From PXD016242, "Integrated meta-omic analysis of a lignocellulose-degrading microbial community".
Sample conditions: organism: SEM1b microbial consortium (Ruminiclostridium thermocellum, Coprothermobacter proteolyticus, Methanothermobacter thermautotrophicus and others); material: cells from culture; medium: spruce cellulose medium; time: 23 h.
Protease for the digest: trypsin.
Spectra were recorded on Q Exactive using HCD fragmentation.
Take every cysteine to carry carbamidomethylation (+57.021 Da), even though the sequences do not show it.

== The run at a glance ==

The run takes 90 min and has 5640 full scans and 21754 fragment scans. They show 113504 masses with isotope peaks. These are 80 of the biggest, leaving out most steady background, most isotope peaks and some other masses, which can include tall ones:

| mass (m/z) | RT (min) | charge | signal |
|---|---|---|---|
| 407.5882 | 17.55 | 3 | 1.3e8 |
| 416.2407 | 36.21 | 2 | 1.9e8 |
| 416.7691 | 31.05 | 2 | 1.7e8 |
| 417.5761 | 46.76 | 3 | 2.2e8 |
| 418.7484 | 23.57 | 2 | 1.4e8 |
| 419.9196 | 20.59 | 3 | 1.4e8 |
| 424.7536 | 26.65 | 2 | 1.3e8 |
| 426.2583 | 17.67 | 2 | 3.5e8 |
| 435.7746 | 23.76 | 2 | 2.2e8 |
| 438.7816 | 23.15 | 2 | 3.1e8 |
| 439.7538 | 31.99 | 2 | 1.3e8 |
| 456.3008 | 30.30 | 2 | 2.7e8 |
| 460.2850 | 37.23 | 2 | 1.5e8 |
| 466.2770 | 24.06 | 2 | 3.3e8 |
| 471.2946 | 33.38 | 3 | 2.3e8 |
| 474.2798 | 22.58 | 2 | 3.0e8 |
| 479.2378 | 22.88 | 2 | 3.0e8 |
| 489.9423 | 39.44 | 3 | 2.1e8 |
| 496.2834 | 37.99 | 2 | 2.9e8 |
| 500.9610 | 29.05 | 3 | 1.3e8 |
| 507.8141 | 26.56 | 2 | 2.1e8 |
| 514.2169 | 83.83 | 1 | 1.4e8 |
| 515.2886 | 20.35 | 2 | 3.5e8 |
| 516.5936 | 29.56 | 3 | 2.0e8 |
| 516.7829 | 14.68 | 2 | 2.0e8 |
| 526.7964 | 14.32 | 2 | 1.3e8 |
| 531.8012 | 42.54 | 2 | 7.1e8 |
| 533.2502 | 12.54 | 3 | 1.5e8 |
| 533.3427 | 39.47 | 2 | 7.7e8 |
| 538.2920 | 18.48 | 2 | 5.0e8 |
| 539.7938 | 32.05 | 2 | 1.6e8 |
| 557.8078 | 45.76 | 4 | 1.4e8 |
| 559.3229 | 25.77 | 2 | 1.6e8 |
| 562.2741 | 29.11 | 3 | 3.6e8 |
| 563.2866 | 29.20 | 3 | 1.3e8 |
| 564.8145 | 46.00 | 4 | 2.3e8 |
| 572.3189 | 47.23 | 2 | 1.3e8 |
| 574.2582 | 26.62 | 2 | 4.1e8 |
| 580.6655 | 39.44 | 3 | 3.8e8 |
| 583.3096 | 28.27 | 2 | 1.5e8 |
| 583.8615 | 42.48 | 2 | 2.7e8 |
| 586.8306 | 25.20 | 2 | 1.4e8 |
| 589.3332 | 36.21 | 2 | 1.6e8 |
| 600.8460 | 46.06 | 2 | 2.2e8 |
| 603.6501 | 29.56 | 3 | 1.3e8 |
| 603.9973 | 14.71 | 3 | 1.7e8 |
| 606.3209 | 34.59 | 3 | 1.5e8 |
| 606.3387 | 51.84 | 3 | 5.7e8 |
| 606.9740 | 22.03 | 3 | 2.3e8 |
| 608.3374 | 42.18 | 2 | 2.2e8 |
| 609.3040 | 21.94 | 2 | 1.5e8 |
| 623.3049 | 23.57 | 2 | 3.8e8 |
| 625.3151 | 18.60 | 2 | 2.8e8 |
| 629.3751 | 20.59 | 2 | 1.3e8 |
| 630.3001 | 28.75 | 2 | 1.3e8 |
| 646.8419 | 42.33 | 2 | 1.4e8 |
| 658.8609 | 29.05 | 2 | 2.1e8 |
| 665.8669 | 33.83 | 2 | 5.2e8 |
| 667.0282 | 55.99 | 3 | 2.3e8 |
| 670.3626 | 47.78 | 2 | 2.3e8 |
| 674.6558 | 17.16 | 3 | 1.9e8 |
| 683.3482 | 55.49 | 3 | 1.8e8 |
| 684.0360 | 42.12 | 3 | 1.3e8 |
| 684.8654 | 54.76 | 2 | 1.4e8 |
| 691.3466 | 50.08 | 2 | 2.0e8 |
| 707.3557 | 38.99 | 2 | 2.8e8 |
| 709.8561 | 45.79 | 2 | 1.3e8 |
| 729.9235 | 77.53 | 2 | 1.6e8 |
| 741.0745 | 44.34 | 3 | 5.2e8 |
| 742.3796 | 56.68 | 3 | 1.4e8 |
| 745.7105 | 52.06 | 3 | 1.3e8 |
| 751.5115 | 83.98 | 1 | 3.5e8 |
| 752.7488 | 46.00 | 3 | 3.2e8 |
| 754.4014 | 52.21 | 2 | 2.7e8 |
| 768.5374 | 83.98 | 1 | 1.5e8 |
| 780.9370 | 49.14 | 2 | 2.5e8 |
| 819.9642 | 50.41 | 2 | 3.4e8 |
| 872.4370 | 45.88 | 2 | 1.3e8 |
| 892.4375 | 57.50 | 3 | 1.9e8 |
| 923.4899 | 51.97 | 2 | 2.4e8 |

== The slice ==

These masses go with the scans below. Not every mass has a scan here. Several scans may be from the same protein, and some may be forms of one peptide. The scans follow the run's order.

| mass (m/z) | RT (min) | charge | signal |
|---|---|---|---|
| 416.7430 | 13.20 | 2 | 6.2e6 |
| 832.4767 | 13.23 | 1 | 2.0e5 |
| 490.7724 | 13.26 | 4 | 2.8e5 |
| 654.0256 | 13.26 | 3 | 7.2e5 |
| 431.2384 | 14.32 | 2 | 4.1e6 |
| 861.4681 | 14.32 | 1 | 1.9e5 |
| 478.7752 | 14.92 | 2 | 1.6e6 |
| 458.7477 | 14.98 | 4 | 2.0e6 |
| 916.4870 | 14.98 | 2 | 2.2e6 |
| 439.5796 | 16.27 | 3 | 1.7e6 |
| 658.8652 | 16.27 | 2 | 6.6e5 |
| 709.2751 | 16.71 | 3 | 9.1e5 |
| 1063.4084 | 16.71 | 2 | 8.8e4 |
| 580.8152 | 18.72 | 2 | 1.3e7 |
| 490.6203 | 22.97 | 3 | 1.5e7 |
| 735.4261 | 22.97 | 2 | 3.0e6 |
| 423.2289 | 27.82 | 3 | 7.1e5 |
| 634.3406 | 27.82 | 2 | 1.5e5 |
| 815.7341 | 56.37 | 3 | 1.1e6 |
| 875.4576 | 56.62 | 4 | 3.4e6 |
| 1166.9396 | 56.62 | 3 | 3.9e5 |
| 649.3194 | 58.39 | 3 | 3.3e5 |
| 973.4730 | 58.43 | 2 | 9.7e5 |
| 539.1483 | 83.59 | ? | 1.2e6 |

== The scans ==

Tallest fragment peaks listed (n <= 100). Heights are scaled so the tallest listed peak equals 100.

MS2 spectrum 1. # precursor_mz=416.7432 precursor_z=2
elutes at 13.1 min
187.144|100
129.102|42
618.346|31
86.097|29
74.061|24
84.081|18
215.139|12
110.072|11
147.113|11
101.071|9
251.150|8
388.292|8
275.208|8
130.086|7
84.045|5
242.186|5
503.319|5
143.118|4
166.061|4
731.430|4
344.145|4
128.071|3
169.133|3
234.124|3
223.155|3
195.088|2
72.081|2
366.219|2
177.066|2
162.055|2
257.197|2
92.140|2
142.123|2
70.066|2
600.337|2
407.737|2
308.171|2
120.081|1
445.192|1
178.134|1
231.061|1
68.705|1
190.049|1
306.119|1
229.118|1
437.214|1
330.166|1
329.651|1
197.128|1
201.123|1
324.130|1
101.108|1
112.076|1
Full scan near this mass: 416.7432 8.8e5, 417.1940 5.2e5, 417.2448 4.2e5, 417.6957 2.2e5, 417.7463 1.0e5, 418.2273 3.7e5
Matched peaks: 147.11: y1 +K, 275.21: y2 +K, 388.29: y3 +L, 503.32: y4 +D, 618.35: y5 +D, 731.43: y6 +L, 366.22: y6++, 215.14: b2 +TL, 330.17: b3 +D, 445.19: b4 +D, 129.10: y1-H2O, 130.09: y1-NH3, 257.20: y2-H2O, 600.34: y5-H2O, 197.13: b2-H2O, 74.06: a1, 187.14: a2, 407.74: prec-H2O++, 201.12: internal LD-CO, 229.12: internal LD, 231.06: internal DD, 242.19: internal LK, 344.15: internal LDD, 84.08: immonium K-NH3, 86.10: immonium L/I, 101.11: immonium K
Likeliest peptide: TLDDLKK
How sure: almost certain
From: Phenylacetate-coenzyme A ligase (Cthe_0615, A3DD21, Acetivibrio thermocellus)

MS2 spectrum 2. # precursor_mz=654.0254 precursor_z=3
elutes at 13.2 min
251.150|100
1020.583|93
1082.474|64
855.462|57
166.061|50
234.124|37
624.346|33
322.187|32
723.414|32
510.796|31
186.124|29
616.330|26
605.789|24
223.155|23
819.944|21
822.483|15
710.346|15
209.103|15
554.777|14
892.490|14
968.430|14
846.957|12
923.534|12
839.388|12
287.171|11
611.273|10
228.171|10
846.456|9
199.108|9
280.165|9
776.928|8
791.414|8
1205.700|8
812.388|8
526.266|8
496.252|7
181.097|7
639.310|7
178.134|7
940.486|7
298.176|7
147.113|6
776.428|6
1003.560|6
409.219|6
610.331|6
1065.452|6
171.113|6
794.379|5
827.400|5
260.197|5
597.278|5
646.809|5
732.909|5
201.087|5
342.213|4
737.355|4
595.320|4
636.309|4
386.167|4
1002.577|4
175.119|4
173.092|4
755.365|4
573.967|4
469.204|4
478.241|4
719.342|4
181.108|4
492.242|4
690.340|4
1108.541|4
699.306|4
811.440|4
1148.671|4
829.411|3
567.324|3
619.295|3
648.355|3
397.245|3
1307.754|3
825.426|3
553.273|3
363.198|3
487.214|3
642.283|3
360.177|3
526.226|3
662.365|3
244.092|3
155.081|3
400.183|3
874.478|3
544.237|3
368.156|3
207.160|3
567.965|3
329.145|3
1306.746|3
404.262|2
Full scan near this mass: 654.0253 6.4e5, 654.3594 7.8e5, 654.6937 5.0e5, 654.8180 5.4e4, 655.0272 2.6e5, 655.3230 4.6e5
Matched peaks: 147.11: y1 +K, 404.26: y3 +TR, 567.32: y4 +Y, 624.35: y5 +G, 723.41: y6 +V, 822.48: y7 +V, 923.53: y8 +T, 1020.58: y9 +P, 510.80: y9++, 1148.67: y10 +K, 1205.70: y11 +G, 1306.75: y12 +T, 732.91: y14++ +GT, 776.43: y15++ +S, 819.94: y16++ +S, 855.46: y17++ +A, 616.33: y18+++ +H, 251.15: b2 +IH, 322.19: b3 +A, 409.22: b4 +S, 496.25: b5 +S, 553.27: b6 +G, 755.37: b8 +TT, 812.39: b9 +G, 940.49: b10 +K, 1002.58: y9-H2O, 1003.56: y9-NH3, 846.46: y17-H2O++, 478.24: b5-H2O, 636.31: b7-H2O, 737.36: b8-H2O, 794.38: b9-H2O, 610.33: b13-H2O++, 223.16: a2, 648.36: prec-NH3+++, 171.11: internal PT-CO, 181.10: internal PT-H2O, 181.11: internal HA-CO, 186.12: internal GK, 199.11: internal PT, 209.10: internal HA, 280.17: internal PTV-H2O, 287.17: internal TGK, 298.18: internal PTV, 397.25: internal PTVV, 776.93: y15++ M+1, 846.96: y17-H2O++ M+1, 1307.75: y12 M+1
Likeliest peptide: IHASSGTTGKPTVVGYTRK
How sure: almost certain
From: Phenylacetate-coenzyme A ligase (Cthe_0615, A3DD21, Acetivibrio thermocellus)

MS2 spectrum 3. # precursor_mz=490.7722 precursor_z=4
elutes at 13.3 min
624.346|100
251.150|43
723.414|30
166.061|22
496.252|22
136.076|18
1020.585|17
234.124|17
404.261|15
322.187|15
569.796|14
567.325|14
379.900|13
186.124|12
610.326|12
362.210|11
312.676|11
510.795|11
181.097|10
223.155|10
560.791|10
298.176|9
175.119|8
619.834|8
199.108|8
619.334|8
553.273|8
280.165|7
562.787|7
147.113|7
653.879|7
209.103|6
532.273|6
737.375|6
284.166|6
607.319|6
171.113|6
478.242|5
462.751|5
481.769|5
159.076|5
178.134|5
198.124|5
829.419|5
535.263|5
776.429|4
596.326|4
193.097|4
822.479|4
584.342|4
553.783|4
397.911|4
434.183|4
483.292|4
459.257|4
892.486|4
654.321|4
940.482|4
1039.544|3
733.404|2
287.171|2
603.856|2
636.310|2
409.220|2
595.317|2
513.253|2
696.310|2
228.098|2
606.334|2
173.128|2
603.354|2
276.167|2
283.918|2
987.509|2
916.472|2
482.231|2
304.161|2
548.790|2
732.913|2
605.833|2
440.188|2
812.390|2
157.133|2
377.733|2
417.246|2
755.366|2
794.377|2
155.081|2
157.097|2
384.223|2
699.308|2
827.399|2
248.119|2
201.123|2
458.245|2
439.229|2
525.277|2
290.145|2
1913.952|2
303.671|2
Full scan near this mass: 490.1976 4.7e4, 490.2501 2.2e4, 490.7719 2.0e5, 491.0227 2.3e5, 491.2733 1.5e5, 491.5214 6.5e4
The same neutral mass as scan 2, at another charge and at about the same time. Shared peaks include that scan's y4, y5, y6, y7, y9, y9++, y14++ and y15++.
Matched peaks: 147.11: y1 +K, 404.26: y3 +TR, 567.33: y4 +Y, 284.17: y4++, 624.35: y5 +G, 312.68: y5++, 723.41: y6 +V, 362.21: y6++, 822.48: y7 +V, 1020.59: y9 +PT, 510.80: y9++, 603.35: y11++ +GK, 653.88: y12++ +T, 732.91: y14++ +GT, 776.43: y15++ +S, 251.15: b2 +IH, 322.19: b3 +A, 409.22: b4 +S, 496.25: b5 +S, 553.27: b6 +G, 654.32: b7 +T, 755.37: b8 +T, 812.39: b9 +G, 940.48: b10 +K, 569.80: b12++ +PT, 619.33: b13++ +V, 606.33: y5-H2O, 607.32: y5-NH3, 303.67: y5-H2O++, 304.16: y5-NH3++, 478.24: b5-H2O, 535.26: b6-H2O, 636.31: b7-H2O, 794.38: b9-H2O, 560.79: b12-H2O++, 610.33: b13-H2O++, 223.16: a2, 525.28: a6, 157.10: internal VG, 159.08: internal AS, 171.11: internal PT-CO, 173.13: internal TV-CO, 181.10: internal PT-H2O, 186.12: internal GK, 199.11: internal PT, 201.12: internal TV, 209.10: internal HA, 280.17: internal PTV-H2O, 287.17: internal TGK, 298.18: internal PTV, 384.22: internal TGKP, 136.08: immonium Y, 603.86: y11++ M+1, 619.83: b13++ M+1
Likeliest peptide: IHASSGTTGKPTVVGYTRK
How sure: almost certain
From: Phenylacetate-coenzyme A ligase (Cthe_0615, A3DD21, Acetivibrio thermocellus)

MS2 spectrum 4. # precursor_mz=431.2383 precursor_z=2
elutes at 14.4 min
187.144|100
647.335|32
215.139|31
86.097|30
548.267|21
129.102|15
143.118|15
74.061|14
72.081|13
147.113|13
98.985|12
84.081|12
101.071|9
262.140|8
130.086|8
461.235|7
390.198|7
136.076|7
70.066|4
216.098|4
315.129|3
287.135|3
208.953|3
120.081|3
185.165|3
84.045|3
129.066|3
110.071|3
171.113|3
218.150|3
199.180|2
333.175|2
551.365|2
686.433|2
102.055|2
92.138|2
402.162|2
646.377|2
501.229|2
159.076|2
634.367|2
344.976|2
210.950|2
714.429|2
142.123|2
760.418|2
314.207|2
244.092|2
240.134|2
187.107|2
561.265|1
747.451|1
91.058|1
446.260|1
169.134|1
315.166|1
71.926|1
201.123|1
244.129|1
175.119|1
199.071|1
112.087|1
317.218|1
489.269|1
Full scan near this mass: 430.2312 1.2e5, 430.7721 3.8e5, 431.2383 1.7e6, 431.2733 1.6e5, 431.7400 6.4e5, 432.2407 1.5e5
Matched peaks: 147.11: y1 +K, 262.14: y2 +D, 333.18: y3 +A, 390.20: y4 +G, 461.24: y5 +A, 548.27: y6 +S, 647.34: y7 +V, 760.42: y8 +L, 215.14: b2 +TL, 314.21: b3 +V, 129.10: y1-H2O, 130.09: y1-NH3, 244.13: y2-H2O, 315.17: y3-H2O, 74.06: a1, 187.14: a2, 101.07: internal AG-CO, 129.07: internal AG, 159.08: internal SA, 187.11: internal VS, 216.10: internal SAG, 244.09: internal GAD, 287.14: internal SAGA, 315.13: internal AGAD, 72.08: immonium V, 84.08: immonium K-NH3, 86.10: immonium L/I
Likeliest peptide: TLVSAGADK
How sure: almost certain
From: Phenylacetate-coenzyme A ligase (Cthe_0615, A3DD21, Acetivibrio thermocellus)
Another precursor seems to contribute: IIRPAYK, charge 2, m/z 430.77; its peaks: 551.37: b5, 634.37: y5, 714.43: b6, 747.45: y6

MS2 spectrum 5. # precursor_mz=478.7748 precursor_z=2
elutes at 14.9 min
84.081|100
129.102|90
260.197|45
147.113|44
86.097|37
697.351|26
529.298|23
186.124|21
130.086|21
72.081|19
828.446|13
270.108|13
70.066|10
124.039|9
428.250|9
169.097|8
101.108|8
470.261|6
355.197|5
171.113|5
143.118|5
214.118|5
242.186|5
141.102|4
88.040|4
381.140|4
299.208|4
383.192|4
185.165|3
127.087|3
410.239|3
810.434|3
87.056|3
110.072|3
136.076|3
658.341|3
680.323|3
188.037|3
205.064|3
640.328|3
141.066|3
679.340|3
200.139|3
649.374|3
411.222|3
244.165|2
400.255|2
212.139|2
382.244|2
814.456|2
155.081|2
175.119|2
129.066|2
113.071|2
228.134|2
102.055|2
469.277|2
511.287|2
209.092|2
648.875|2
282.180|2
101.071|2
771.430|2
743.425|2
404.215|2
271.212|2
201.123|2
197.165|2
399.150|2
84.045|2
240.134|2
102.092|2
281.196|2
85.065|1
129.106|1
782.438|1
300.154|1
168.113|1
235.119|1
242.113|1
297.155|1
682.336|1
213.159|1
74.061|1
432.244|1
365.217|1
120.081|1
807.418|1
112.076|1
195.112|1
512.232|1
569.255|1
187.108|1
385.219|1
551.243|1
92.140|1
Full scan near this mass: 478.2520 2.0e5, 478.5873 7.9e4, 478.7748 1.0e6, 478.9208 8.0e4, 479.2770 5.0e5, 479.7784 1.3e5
Matched peaks: 147.11: y1 +K, 260.20: y2 +I, 432.24: y4 +GD, 529.30: y5 +P, 658.34: y6 +E, 771.43: y7 +I, 828.45: y8 +G, 186.12: b2 +KG, 299.21: b3 +I, 428.25: b4 +E, 697.35: b7 +PGD, 810.43: b8 +I, 129.10: y1-H2O, 130.09: y1-NH3, 242.19: y2-H2O, 511.29: y5-H2O, 640.33: y6-H2O, 168.11: b2-H2O, 169.10: b2-NH3, 281.20: b3-H2O, 282.18: b3-NH3, 410.24: b4-H2O, 411.22: b4-NH3, 679.34: b7-H2O, 680.32: b7-NH3, 101.11: a1, 271.21: a3, 400.26: a4, 782.44: a8, 470.26: prec-NH3++, 127.09: internal PG-CO, 143.12: internal GI-CO, 155.08: internal PG, 171.11: internal GI, 270.11: internal PGD, 300.15: internal GIE, 383.19: internal PGDI, 399.15: internal EPGD, 70.07: immonium P, 84.05: immonium E-H2O, 84.08: immonium K-NH3, 86.10: immonium L/I, 88.04: immonium D, 102.06: immonium E
Likeliest peptide: KGIEPGDIK
How sure: almost certain
From: Phenylacetate-coenzyme A ligase (Cthe_0615, A3DD21, Acetivibrio thermocellus)

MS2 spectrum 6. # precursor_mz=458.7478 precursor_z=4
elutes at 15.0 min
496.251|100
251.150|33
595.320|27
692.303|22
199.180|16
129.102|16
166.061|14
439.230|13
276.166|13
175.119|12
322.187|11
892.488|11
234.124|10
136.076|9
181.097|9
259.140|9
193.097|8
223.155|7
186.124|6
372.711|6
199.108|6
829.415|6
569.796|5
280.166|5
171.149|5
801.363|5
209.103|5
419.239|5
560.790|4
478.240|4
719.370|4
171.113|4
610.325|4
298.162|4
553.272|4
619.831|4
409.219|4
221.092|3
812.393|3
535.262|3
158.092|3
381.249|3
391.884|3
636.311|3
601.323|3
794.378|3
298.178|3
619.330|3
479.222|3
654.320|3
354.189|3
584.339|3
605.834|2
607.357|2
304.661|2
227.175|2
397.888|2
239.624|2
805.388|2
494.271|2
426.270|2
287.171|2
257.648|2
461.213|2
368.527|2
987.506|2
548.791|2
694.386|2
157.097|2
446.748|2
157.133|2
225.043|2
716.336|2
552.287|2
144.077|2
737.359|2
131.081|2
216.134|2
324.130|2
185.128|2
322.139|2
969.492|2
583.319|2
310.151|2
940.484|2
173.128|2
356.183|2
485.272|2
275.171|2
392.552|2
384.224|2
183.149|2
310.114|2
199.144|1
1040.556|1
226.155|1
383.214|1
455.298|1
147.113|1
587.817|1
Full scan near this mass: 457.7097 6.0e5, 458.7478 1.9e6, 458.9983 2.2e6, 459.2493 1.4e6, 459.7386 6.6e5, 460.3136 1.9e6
Compared with scan 2, the neutral mass is about 128.09 Da lighter. Shared peaks include that scan's b2, b3, b4, b5, b6, b9 and b10. Moved by the same mass: scan 2's y3 to 276.17 (y2 here), y4 to 439.23 (y3 here), y6 to 595.32 (y5 here), y7 to 694.39 (y6 here), y9 to 892.49 (y8 here).
Matched peaks: 175.12: y1 +R, 276.17: y2 +T, 439.23: y3 +Y, 595.32: y5 +VG, 298.16: y5++, 694.39: y6 +V, 892.49: y8 +PT, 446.75: y8++, 251.15: b2 +IH, 322.19: b3 +A, 409.22: b4 +S, 496.25: b5 +S, 553.27: b6 +G, 654.32: b7 +T, 812.39: b9 +TG, 940.48: b10 +K, 569.80: b12++ +PT, 619.33: b13++ +V, 158.09: y1-NH3, 259.14: y2-NH3, 479.22: y4-NH3, 478.24: b5-H2O, 239.62: b5-H2O++, 535.26: b6-H2O, 636.31: b7-H2O, 737.36: b8-H2O, 794.38: b9-H2O, 560.79: b12-H2O++, 610.33: b13-H2O++, 223.16: a2, 129.10: internal VG-CO, 157.10: internal VG, 171.11: internal PT-CO, 171.15: internal VV-CO, 181.10: internal PT-H2O, 186.12: internal GK, 193.10: internal GY-CO, 199.11: internal PT, 199.14: internal VV, 209.10: internal HA, 221.09: internal GY, 226.16: internal KP, 280.17: internal PTV-H2O, 287.17: internal TGK, 298.18: internal PTV, 322.14: internal GYT, 384.22: internal TGKP, 426.27: internal KPTV, 136.08: immonium Y, 619.83: b13++ M+1
Likeliest peptide: IHASSGTTGKPTVVGYTR
How sure: almost certain
From: Phenylacetate-coenzyme A ligase (Cthe_0615, A3DD21, Acetivibrio thermocellus)

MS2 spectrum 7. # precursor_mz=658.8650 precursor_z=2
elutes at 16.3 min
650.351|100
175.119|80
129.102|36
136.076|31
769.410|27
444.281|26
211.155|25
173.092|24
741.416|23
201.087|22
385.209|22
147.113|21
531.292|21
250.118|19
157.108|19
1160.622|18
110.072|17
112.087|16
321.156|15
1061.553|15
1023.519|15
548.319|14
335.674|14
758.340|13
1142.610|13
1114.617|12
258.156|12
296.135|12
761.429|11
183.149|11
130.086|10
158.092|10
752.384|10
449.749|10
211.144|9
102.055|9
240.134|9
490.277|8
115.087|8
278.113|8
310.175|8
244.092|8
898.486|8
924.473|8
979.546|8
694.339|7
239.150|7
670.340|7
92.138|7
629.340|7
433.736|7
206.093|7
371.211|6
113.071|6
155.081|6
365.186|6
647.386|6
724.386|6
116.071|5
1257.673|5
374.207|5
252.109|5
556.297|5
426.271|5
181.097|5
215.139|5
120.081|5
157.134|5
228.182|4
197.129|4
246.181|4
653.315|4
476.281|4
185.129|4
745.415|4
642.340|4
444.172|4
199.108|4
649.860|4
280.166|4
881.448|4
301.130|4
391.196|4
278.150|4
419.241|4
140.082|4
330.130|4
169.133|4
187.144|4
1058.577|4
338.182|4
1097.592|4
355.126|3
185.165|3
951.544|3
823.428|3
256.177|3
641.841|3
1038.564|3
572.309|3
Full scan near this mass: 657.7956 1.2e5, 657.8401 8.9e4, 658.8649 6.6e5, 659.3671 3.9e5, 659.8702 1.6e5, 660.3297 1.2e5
Matched peaks: 175.12: y1 +R, 338.18: y2 +Y, 548.32: y4 +PL, 647.39: y5 +V, 761.43: y6 +N, 898.49: y7 +H, 449.75: y7++, 1061.55: y8 +Y, 1160.62: y9 +V, 256.18: b2 +RV, 419.24: b3 +Y, 556.30: b4 +H, 670.34: b5 +N, 335.67: b5++, 769.41: b6 +V, 385.21: b6++, 433.74: b7++ +P, 979.55: b8 +L, 490.28: b8++, 1142.61: b9 +Y, 157.11: y1-H2O, 158.09: y1-NH3, 321.16: y2-NH3, 531.29: y4-NH3, 239.15: b2-NH3, 653.32: b5-NH3, 752.38: b6-NH3, 228.18: a2, 741.42: a6, 1114.62: a9, 649.86: prec-H2O++, 650.35: prec-NH3++, 169.13: internal VP-CO, 183.15: internal PL-CO, 197.13: internal VP, 211.14: internal PL, 252.11: internal HN, 301.13: internal YH, 374.21: internal PLY, 110.07: immonium H, 112.09: immonium R-NH3, 136.08: immonium Y
Likeliest peptide: RVYHNVPLYR
How sure: almost certain
From: Phenylacetate-coenzyme A ligase (Cthe_0615, A3DD21, Acetivibrio thermocellus)

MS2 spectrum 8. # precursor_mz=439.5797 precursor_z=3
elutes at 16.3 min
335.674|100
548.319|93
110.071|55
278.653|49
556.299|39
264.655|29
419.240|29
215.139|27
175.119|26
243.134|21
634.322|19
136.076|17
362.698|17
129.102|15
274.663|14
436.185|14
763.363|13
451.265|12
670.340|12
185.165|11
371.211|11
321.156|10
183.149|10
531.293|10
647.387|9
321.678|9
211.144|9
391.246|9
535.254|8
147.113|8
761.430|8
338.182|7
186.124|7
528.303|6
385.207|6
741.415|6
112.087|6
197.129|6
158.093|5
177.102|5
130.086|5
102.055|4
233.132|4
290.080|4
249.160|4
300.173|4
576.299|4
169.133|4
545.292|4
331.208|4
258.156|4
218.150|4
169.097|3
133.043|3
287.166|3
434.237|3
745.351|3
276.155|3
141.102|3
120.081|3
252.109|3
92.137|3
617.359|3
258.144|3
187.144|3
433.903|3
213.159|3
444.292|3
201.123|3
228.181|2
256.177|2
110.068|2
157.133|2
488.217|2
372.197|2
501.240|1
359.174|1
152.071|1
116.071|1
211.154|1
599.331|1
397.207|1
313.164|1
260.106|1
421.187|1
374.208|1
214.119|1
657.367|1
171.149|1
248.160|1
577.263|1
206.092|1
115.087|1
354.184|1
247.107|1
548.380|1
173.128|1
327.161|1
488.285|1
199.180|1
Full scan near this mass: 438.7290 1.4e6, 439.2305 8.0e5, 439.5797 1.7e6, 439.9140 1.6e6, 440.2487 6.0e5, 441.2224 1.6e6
The same neutral mass as scan 7, at another charge and at about the same time. The peaks in common include scan 7's b5, b5++, b6++, y1, y2, y4, y5 and y6.
Matched peaks: 175.12: y1 +R, 338.18: y2 +Y, 451.27: y3 +L, 548.32: y4 +P, 274.66: y4++, 647.39: y5 +V, 761.43: y6 +N, 256.18: b2 +RV, 419.24: b3 +Y, 556.30: b4 +H, 278.65: b4++, 670.34: b5 +N, 335.67: b5++, 385.21: b6++ +V, 158.09: y1-NH3, 321.16: y2-NH3, 434.24: y3-NH3, 531.29: y4-NH3, 120.08: b2-NH3++, 327.16: b5-NH3++, 228.18: a2, 391.25: a3, 528.30: a4, 433.90: prec-NH3+++, 169.13: internal VP-CO, 183.15: internal PL-CO, 186.12: internal NV-CO, 197.13: internal VP, 211.14: internal PL, 214.12: internal NV, 252.11: internal HN, 374.21: internal PLY, 110.07: immonium H, 112.09: immonium R-NH3, 136.08: immonium Y
Likeliest peptide: RVYHNVPLYR
How sure: almost certain
From: Phenylacetate-coenzyme A ligase (Cthe_0615, A3DD21, Acetivibrio thermocellus)

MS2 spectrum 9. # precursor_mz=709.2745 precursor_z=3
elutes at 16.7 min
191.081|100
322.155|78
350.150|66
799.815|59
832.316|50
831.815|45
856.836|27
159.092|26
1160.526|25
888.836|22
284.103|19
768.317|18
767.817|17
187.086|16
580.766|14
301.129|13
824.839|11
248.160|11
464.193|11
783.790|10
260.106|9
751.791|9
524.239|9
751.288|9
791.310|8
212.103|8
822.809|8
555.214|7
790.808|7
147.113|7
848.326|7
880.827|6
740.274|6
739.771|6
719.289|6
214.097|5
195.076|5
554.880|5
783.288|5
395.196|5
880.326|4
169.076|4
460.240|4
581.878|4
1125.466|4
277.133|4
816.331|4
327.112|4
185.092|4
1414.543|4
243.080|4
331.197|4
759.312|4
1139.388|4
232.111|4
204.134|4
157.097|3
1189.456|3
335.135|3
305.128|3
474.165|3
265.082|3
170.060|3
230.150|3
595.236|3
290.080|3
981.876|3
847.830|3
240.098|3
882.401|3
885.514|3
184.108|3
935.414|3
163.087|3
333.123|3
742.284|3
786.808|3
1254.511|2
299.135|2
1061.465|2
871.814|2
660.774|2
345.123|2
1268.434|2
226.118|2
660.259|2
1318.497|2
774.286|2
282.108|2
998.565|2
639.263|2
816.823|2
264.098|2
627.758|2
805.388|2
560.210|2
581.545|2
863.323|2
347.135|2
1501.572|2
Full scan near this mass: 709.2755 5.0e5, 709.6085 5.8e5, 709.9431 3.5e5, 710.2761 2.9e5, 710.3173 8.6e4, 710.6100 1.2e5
Matched peaks: 147.11: y1 +K, 248.16: y2 +T, 395.20: y3 +M[+15.9949], 524.24: y4 +E, 639.26: y5 +D, 882.40: y7 +SR, 1189.46: y9 +CM[+15.9949], 595.24: y9++, 1318.50: y10 +E, 739.77: y11++ +C, 783.29: y12++ +S, 831.82: y13++ +P, 554.88: y13+++, 888.84: y14++ +N, 981.88: y15++ +W, 350.15: b2 +YW, 464.19: b3 +N, 230.15: y2-H2O, 331.20: y3-CH4SO, 460.24: y4-CH4SO, 1125.47: y9-CH4SO, 1254.51: y10-CH4SO, 1414.54: y11-CH4SO, 1501.57: y12-CH4SO, 751.29: y12-CH4SO++, 774.29: y12-H2O++, 799.82: y13-CH4SO++, 822.81: y13-H2O++, 856.84: y14-CH4SO++, 880.33: y14-NH3++, 322.16: a2, 299.14: internal NPS, 327.11: internal PSC-H2O, 345.12: internal PSC, 474.17: internal PSCE, 159.09: immonium W, 555.21: y13+++ M+1, 740.27: y11++ M+1, 751.79: y12-CH4SO++ M+1, 832.32: y13++ M+1, 880.83: y14-NH3++ M+1
Likeliest peptide: YWNPSCECM[+15.9949]SRDEM[+15.9949]TK
How sure: almost certain
From: Phenylacetate-coenzyme A ligase (Cthe_0615, A3DD21, Acetivibrio thermocellus)

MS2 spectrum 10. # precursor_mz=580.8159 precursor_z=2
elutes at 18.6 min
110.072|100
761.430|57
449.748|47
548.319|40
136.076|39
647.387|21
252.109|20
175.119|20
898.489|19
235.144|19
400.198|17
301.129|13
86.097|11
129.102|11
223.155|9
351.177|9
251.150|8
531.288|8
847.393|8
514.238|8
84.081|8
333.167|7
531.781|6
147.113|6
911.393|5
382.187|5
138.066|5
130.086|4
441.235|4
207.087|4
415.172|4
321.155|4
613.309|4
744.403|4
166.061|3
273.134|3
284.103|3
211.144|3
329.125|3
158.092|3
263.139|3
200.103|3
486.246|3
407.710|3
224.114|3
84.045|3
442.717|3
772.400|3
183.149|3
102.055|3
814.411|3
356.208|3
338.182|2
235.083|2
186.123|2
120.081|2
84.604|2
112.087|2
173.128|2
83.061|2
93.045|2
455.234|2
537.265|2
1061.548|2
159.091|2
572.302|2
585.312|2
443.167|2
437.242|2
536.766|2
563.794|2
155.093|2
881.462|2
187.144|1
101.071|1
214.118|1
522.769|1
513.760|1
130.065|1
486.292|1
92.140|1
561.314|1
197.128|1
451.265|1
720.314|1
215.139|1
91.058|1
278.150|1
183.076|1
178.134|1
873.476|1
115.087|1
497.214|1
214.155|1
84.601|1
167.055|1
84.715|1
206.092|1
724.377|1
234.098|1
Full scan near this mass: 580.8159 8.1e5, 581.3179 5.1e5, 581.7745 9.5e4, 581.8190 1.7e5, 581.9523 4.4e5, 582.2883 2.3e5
Compared with scan 7, this peptide measures about 156.10 Da lighter. Shared peaks include scan 7's y1, y2, y4, y5, y6, y7, y7++ and y8. Moved by the same mass: that scan's b3 to 263.14 (b2 here), b4 to 400.20 (b3 here), b5 to 514.24 (b4 here), b6 to 613.31 (b5 here).
Matched peaks: 175.12: y1 +R, 338.18: y2 +Y, 451.27: y3 +L, 548.32: y4 +P, 647.39: y5 +V, 761.43: y6 +N, 898.49: y7 +H, 449.75: y7++, 1061.55: y8 +Y, 263.14: b2 +VY, 400.20: b3 +H, 514.24: b4 +N, 613.31: b5 +V, 158.09: y1-NH3, 321.16: y2-NH3, 744.40: y6-NH3, 881.46: y7-NH3, 441.24: y7-NH3++, 522.77: y8-NH3++, 382.19: b3-H2O, 497.21: b4-NH3, 235.14: a2, 486.25: a4, 585.31: a5, 572.30: prec-NH3++, 183.15: internal PL-CO, 186.12: internal NV-CO, 197.13: internal VP, 211.14: internal PL, 214.12: internal NV, 224.11: internal HN-CO, 252.11: internal HN, 273.13: internal YH-CO, 301.13: internal YH, 351.18: internal HNV, 415.17: internal YHN, 86.10: immonium L/I, 110.07: immonium H, 112.09: immonium R-NH3, 136.08: immonium Y
Likeliest peptide: VYHNVPLYR
How sure: almost certain
From: Phenylacetate-coenzyme A ligase (Cthe_0615, A3DD21, Acetivibrio thermocellus)

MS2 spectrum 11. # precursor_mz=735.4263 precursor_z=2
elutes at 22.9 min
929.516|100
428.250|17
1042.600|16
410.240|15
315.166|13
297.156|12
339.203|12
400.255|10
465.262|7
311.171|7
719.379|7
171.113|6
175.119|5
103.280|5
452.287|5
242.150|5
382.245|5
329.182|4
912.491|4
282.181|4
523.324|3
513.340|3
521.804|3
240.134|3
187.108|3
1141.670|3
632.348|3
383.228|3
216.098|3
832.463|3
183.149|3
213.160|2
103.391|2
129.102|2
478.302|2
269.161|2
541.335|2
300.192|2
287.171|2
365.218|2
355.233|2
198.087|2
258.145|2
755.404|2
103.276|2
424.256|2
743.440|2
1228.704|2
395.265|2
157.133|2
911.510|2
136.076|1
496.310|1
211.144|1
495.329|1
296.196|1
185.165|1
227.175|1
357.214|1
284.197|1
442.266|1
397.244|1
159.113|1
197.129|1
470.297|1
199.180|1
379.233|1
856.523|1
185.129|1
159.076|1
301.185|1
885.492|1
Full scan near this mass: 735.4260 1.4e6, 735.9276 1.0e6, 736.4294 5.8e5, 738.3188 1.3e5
Matched peaks: 175.12: y1 +R, 632.35: y6, 719.38: y7 +S, 832.46: y8 +I, 929.52: y9 +P, 465.26: y9++, 1042.60: y10 +I, 521.80: y10++, 1141.67: y11 +V, 1228.70: y12 +S, 171.11: b2 +IG, 242.15: b3 +A, 329.18: b4 +S, 428.25: b5 +V, 541.34: b6 +I, 911.51: y9-H2O, 912.49: y9-NH3, 311.17: b4-H2O, 410.24: b5-H2O, 523.32: b6-H2O, 301.19: a4, 400.26: a5, 513.34: a6, 159.08: internal AS, 159.11: internal SV-CO, 183.15: internal IP-CO, 185.17: internal VI-CO, 187.11: internal SV, 198.09: internal NT-H2O, 211.14: internal IP, 213.16: internal VI, 216.10: internal NT, 240.13: internal ASV-H2O, 258.15: internal ASV, 282.18: internal SVI-H2O, 300.19: internal SVI, 315.17: internal GASV, 397.24: internal SVIP
Likeliest peptide: IGASVIPISGGNTKR
How sure: almost certain
From: Phenylacetate-coenzyme A ligase (Cthe_0615, A3DD21, Acetivibrio thermocellus)

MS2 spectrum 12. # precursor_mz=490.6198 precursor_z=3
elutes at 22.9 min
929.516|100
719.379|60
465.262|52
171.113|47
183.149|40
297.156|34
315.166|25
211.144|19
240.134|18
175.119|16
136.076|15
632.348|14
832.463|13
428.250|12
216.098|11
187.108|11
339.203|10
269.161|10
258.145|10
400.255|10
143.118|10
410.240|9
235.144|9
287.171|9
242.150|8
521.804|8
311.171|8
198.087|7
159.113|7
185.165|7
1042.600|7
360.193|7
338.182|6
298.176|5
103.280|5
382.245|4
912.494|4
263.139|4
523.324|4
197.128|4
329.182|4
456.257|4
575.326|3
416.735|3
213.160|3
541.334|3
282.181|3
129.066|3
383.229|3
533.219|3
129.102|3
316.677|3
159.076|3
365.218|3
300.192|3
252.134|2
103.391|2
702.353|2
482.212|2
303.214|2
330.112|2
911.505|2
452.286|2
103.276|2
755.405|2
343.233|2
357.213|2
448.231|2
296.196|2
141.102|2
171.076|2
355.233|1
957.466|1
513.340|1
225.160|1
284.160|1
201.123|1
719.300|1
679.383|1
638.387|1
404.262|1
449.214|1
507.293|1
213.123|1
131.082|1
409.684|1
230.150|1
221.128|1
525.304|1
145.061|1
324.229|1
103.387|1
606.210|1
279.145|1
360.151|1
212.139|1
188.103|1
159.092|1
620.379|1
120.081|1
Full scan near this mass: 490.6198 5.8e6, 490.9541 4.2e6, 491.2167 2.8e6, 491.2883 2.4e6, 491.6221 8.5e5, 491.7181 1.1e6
Same neutral mass as scan 11, at another charge and at about the same time. The peaks in common include that scan's y1, y6, y7, y8, y9, y9++, y10 and y10++.
Matched peaks: 175.12: y1 +R, 303.21: y2 +K, 404.26: y3 +T, 575.33: y5 +GN, 632.35: y6 +G, 316.68: y6++, 719.38: y7 +S, 360.19: y7++, 832.46: y8 +I, 416.74: y8++, 929.52: y9 +P, 465.26: y9++, 1042.60: y10 +I, 521.80: y10++, 171.11: b2 +IG, 242.15: b3 +A, 329.18: b4 +S, 428.25: b5 +V, 541.33: b6 +I, 638.39: b7 +P, 702.35: y7-NH3, 911.51: y9-H2O, 912.49: y9-NH3, 456.26: y9-H2O++, 311.17: b4-H2O, 410.24: b5-H2O, 523.32: b6-H2O, 620.38: b7-H2O, 143.12: a2, 400.26: a5, 513.34: a6, 129.07: internal GA, 131.08: internal AS-CO, 145.06: internal SG, 159.08: internal AS, 159.11: internal SV-CO, 183.15: internal IP-CO, 185.17: internal VI-CO, 187.11: internal SV, 188.10: internal NT-CO, 198.09: internal NT-H2O, 201.12: internal IS, 211.14: internal IP, 212.14: internal TK-H2O, 213.16: internal VI, 216.10: internal NT, 230.15: internal TK, 240.13: internal ASV-H2O, 258.15: internal ASV, 282.18: internal SVI-H2O, 298.18: internal PIS, 300.19: internal SVI, 315.17: internal GASV, 324.23: internal IPI
Likeliest peptide: IGASVIPISGGNTKR
How sure: almost certain
From: Phenylacetate-coenzyme A ligase (Cthe_0615, A3DD21, Acetivibrio thermocellus)

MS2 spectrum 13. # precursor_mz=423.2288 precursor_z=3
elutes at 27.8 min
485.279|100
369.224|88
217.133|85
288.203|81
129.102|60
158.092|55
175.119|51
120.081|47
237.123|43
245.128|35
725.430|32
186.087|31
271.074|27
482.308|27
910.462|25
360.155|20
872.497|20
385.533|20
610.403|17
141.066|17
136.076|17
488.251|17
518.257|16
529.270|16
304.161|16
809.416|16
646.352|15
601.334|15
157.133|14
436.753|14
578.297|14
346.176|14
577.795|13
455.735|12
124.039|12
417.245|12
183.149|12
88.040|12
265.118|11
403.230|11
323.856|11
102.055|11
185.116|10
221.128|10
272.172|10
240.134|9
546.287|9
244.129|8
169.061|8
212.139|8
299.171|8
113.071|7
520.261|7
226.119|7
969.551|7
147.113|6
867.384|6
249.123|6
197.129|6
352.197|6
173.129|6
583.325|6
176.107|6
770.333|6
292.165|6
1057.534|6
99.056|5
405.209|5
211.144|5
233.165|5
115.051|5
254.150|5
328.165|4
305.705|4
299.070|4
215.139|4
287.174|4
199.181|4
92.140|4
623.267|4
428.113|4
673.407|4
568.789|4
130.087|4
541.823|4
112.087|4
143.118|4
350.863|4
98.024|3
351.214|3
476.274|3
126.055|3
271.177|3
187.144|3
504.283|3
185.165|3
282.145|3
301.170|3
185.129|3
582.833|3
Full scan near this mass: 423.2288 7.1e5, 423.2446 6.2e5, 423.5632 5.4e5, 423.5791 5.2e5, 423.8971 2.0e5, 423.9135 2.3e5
Matched peaks: 175.12: y1 +R, 288.20: y2 +L, 403.23: y3 +D, 518.26: y4 +D, 646.35: y5 +K, 809.42: y6 +Y, 405.21: y6++, 910.46: y7 +T, 455.74: y7++, 304.16: y7+++, 1057.53: y8 +F, 529.27: y8++, 577.80: y9++ +P, 385.53: y9+++, 211.14: b2 +LP, 158.09: y1-NH3, 271.18: y2-NH3, 520.26: y8-H2O++, 568.79: y9-H2O++, 183.15: a2, 328.17: internal PFT-H2O, 346.18: internal PFT, 88.04: immonium D, 112.09: immonium R-NH3, 120.08: immonium F, 136.08: immonium Y, 578.30: y9++ M+1
Likeliest peptide: LPFTYKDDLR
How sure: almost certain
From: Phenylacetate-coenzyme A ligase (Cthe_0615, A3DD21, Acetivibrio thermocellus)
Another precursor seems to contribute: NAIPFDKLPPR, charge 3, m/z 423.24; its peaks: 186.09: b2, 272.17: y2, 299.17: b3, 369.22: y3, 482.31: y4, 610.40: y5, 725.43: y6, 872.50: y7, 969.55: y8

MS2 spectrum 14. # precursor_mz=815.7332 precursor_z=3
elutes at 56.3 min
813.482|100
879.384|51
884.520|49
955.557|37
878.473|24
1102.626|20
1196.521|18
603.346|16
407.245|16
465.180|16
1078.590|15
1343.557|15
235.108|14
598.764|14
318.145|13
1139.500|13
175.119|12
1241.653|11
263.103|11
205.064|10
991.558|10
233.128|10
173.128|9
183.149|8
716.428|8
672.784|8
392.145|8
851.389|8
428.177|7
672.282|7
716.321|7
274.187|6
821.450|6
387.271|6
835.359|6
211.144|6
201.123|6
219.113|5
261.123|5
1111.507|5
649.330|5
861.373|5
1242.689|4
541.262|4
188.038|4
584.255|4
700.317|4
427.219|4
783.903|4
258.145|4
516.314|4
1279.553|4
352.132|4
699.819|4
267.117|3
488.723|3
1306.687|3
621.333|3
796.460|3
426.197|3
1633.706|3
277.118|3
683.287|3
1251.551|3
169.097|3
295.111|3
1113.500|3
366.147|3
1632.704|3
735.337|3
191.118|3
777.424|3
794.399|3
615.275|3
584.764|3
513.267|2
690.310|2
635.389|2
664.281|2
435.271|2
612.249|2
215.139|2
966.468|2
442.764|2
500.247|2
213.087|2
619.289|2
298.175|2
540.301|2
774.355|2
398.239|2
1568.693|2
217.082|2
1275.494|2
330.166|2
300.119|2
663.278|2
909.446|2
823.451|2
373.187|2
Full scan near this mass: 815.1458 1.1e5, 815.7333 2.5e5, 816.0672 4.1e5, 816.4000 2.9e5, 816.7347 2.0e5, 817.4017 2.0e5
Matched peaks: 175.12: y1 +R, 274.19: y2 +V, 387.27: y3 +I, 516.31: y4 +E, 603.35: y5 +S, 716.43: y6 +L, 813.48: y7 +P, 407.25: y7++, 884.52: y8 +A, 442.76: y8++, 955.56: y9 +A, 1102.63: y10 +F, 1306.69: y12 +GM[+15.9949], 783.90: y14++ +PY, 500.25: b4, 615.28: b5 +D, 716.32: b6 +T, 879.38: b7 +Y, 488.72: b8++ +P, 1139.50: b9 +Y, 1196.52: b10 +G, 598.76: b10++, 1343.56: b11 +M[+15.9949], 672.28: b11++, 1632.70: b14 +FAA, 796.46: y7-NH3, 398.24: y7-H2O++, 1242.69: y12-CH4SO, 861.37: b7-H2O, 1279.55: b11-CH4SO, 663.28: b11-H2O++, 1568.69: b14-CH4SO, 851.39: a7, 1111.51: a9, 794.40: prec-CH4SO+++, 169.10: internal AP, 173.13: internal LS-CO, 183.15: internal PL-CO, 191.12: internal FA-CO, 201.12: internal LS, 205.06: internal GM[+15.9949], 211.14: internal PL, 217.08: internal DT, 219.11: internal FA, 233.13: internal YP-CO, 261.12: internal YP, 267.12: internal M[+15.9949]F-CO, 295.11: internal M[+15.9949]F, 298.18: internal PLS, 318.15: internal PYG, 330.17: internal LSE, 352.13: internal GM[+15.9949]F, 366.15: internal M[+15.9949]FA, 427.22: internal PLSE, 465.18: internal PYGM[+15.9949], 540.30: internal PLSEI, 612.25: internal PYGM[+15.9949]F, 683.29: internal PYGM[+15.9949]FA, 672.78: b11++ M+1, 1633.71: b14 M+1
Likeliest peptide: DDLRDTYPYGM[+15.9949]FAAPLSEIVR
How sure: almost certain
From: Phenylacetate-coenzyme A ligase (Cthe_0615, A3DD21, Acetivibrio thermocellus)

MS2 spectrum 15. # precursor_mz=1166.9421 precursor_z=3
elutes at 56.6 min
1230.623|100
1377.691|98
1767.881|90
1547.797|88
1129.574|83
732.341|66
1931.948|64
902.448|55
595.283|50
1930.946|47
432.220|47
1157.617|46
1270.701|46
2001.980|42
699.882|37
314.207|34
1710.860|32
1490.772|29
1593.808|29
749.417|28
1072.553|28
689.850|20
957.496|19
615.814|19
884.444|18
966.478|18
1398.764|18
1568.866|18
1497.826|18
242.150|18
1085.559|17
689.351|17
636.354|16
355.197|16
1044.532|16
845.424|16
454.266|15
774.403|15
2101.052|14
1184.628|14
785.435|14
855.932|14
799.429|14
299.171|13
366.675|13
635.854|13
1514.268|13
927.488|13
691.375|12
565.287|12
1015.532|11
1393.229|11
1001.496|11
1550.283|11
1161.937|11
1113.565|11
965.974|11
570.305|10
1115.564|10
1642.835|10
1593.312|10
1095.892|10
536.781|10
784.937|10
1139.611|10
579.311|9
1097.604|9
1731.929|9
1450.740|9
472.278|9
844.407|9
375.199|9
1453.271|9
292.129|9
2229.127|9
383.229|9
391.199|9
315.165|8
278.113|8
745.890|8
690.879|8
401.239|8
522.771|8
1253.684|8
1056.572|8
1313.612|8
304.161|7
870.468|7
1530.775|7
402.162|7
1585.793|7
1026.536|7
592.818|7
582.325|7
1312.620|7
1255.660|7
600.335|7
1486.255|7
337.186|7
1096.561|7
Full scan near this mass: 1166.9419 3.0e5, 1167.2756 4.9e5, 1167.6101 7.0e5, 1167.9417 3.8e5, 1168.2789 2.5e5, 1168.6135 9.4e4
Matched peaks: 304.16: y2 +ER, 375.20: y3 +A, 432.22: y4 +G, 595.28: y5 +Y, 732.34: y6 +H, 366.68: y6++, 845.42: y7 +I, 902.45: y8 +G, 1015.53: y9 +L, 1072.55: y10 +G, 536.78: y10++, 1129.57: y11 +G, 565.29: y11++, 1230.62: y12 +T, 615.81: y12++, 1377.69: y13 +F, 689.35: y13++, 1490.77: y14 +L, 745.89: y14++, 1547.80: y15 +G, 774.40: y15++, 1710.86: y16 +Y, 855.93: y16++, 1767.88: y17 +G, 884.44: y17++, 1930.95: y18 +Y, 965.97: y18++, 2001.98: y19 +A, 1001.50: y19++, 2101.05: y20 +V, 2229.13: y21 +Q, 1514.27: y29++, 1593.31: y31++ +SA, 1642.84: y32++ +V, 314.21: b3 +TLV, 401.24: b4 +S, 472.28: b5 +A, 600.34: b7 +GA, 957.50: b10 +DKN, 1044.53: b11 +S, 522.77: b11++, 1157.62: b12 +L, 579.31: b12++, 1270.70: b13 +I, 635.85: b13++, 1398.76: b14 +Q, 699.88: b14++, 1497.83: b15 +V, 749.42: b15++, 1568.87: b16 +A, 784.94: b16++, 1731.93: b17 +Y, 1530.78: y15-NH3, 383.23: b4-H2O, 454.27: b5-H2O, 582.33: b7-H2O, 1139.61: b12-H2O, 570.31: b12-H2O++, 1253.68: b13-NH3, 690.88: b14-H2O++, 691.38: b14-NH3++, 242.15: internal IQ, 278.11: internal GYG, 292.13: internal AYG, 299.17: internal QVA, 315.17: internal ADK, 391.20: internal VAYG, 636.35: b13++ M+1, 689.85: y13++ M+1, 785.44: b16++ M+1, 966.48: y18++ M+1, 1593.81: y31++ M+1, 1931.95: y18 M+1
Likeliest peptide: TLVSAGADKNSLIQVAYGYGLFTGGLGIHYGAER
How sure: almost certain
From: Phenylacetate-coenzyme A ligase (Cthe_0615, A3DD21, Acetivibrio thermocellus)

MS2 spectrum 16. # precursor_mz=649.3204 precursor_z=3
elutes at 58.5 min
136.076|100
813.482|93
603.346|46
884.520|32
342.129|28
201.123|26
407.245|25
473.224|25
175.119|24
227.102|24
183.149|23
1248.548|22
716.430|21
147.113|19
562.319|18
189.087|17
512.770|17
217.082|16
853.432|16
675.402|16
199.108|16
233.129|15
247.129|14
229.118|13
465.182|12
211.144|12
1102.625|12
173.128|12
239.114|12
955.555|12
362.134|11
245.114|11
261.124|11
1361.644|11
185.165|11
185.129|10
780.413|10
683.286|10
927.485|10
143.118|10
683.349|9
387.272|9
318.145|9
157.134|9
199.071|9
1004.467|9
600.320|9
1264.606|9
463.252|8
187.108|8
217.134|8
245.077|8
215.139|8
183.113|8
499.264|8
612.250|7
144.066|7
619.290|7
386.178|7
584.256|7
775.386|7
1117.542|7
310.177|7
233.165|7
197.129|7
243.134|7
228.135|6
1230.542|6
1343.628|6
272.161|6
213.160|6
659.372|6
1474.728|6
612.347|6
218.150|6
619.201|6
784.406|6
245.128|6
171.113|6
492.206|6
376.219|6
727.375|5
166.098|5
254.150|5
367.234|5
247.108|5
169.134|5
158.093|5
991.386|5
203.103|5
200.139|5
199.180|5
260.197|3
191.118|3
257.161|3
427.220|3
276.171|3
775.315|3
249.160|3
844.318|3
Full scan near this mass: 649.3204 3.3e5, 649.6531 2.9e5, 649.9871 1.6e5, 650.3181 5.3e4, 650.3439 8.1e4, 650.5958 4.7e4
Relative to scan 14, this peptide measures about 499.24 Da lighter. The peaks in common include that scan's y3, y5, y6, y7, y7++, y8, y9 and y10. Moved by the same mass: that scan's b6 to 217.08 (b2 here), b11 to 844.32 (b7 here).
Matched peaks: 175.12: y1 +R, 387.27: y3 +IV, 603.35: y5 +SE, 716.43: y6 +L, 813.48: y7 +P, 407.25: y7++, 884.52: y8 +A, 955.56: y9 +A, 1102.63: y10 +F, 217.08: b2 +DT, 844.32: b7, 991.39: b8 +F, 158.09: y1-NH3, 257.16: y2-NH3, 775.39: y14-NH3++, 199.07: b2-H2O, 362.13: b3-H2O, 189.09: a2, 318.15: internal PYG, 427.22: internal PLSE, 465.18: internal PYGM[+15.9949], 612.25: internal PYGM[+15.9949]F, 683.29: internal PYGM[+15.9949]FA, 136.08: immonium Y
Likeliest peptide: DTYPYGM[+15.9949]FAAPLSEIVR
How sure: almost certain
From: Phenylacetate-coenzyme A ligase (Cthe_0615, A3DD21, Acetivibrio thermocellus)

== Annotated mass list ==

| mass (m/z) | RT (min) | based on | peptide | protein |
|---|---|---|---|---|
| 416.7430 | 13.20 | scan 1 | TLDDLKK | Phenylacetate-coenzyme A ligase (A3DD21) |
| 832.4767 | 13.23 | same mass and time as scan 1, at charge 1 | TLDDLKK | Phenylacetate-coenzyme A ligase (A3DD21) |
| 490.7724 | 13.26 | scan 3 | IHASSGTTGKPTVVGYTRK | Phenylacetate-coenzyme A ligase (A3DD21) |
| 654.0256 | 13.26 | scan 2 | IHASSGTTGKPTVVGYTRK | Phenylacetate-coenzyme A ligase (A3DD21) |
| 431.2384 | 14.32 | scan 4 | TLVSAGADK | Phenylacetate-coenzyme A ligase (A3DD21) |
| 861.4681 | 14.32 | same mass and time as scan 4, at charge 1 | TLVSAGADK | Phenylacetate-coenzyme A ligase (A3DD21) |
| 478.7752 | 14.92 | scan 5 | KGIEPGDIK | Phenylacetate-coenzyme A ligase (A3DD21) |
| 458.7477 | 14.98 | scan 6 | IHASSGTTGKPTVVGYTR | Phenylacetate-coenzyme A ligase (A3DD21) |
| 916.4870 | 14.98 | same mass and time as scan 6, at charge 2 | IHASSGTTGKPTVVGYTR | Phenylacetate-coenzyme A ligase (A3DD21) |
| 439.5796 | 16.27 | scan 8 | RVYHNVPLYR | Phenylacetate-coenzyme A ligase (A3DD21) |
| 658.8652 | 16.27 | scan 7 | RVYHNVPLYR | Phenylacetate-coenzyme A ligase (A3DD21) |
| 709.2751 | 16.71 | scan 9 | YWNPSCECM[+15.9949]SRDEM[+15.9949]TK | Phenylacetate-coenzyme A ligase (A3DD21) |
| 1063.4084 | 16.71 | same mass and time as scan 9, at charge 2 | YWNPSCECM[+15.9949]SRDEM[+15.9949]TK | Phenylacetate-coenzyme A ligase (A3DD21) |
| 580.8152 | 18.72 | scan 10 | VYHNVPLYR | Phenylacetate-coenzyme A ligase (A3DD21) |
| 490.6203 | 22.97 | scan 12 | IGASVIPISGGNTKR | Phenylacetate-coenzyme A ligase (A3DD21) |
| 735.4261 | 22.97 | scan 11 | IGASVIPISGGNTKR | Phenylacetate-coenzyme A ligase (A3DD21) |
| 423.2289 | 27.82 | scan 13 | LPFTYKDDLR | Phenylacetate-coenzyme A ligase (A3DD21) |
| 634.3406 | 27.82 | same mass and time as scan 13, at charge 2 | LPFTYKDDLR | Phenylacetate-coenzyme A ligase (A3DD21) |
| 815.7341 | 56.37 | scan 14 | DDLRDTYPYGM[+15.9949]FAAPLSEIVR | Phenylacetate-coenzyme A ligase (A3DD21) |
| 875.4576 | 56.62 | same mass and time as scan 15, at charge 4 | TLVSAGADKNSLIQVAYGYGLFTGGLGIHYGAER | Phenylacetate-coenzyme A ligase (A3DD21) |
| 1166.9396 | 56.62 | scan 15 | TLVSAGADKNSLIQVAYGYGLFTGGLGIHYGAER | Phenylacetate-coenzyme A ligase (A3DD21) |
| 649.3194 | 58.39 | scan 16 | DTYPYGM[+15.9949]FAAPLSEIVR | Phenylacetate-coenzyme A ligase (A3DD21) |
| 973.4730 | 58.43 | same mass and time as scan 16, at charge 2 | DTYPYGM[+15.9949]FAAPLSEIVR | Phenylacetate-coenzyme A ligase (A3DD21) |
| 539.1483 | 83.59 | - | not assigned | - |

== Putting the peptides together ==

- Scans 1, 2, 3, 4, 5, 6, 7, 8, 9, 10, 11, 12, 13, 14, 15 and 16: 13 peptides of Phenylacetate-coenzyme A ligase (Cthe_0615, A3DD21, Acetivibrio thermocellus). These scans cover residues 3-18, 30-39, 45-106 and 118-166 of its 433 residues.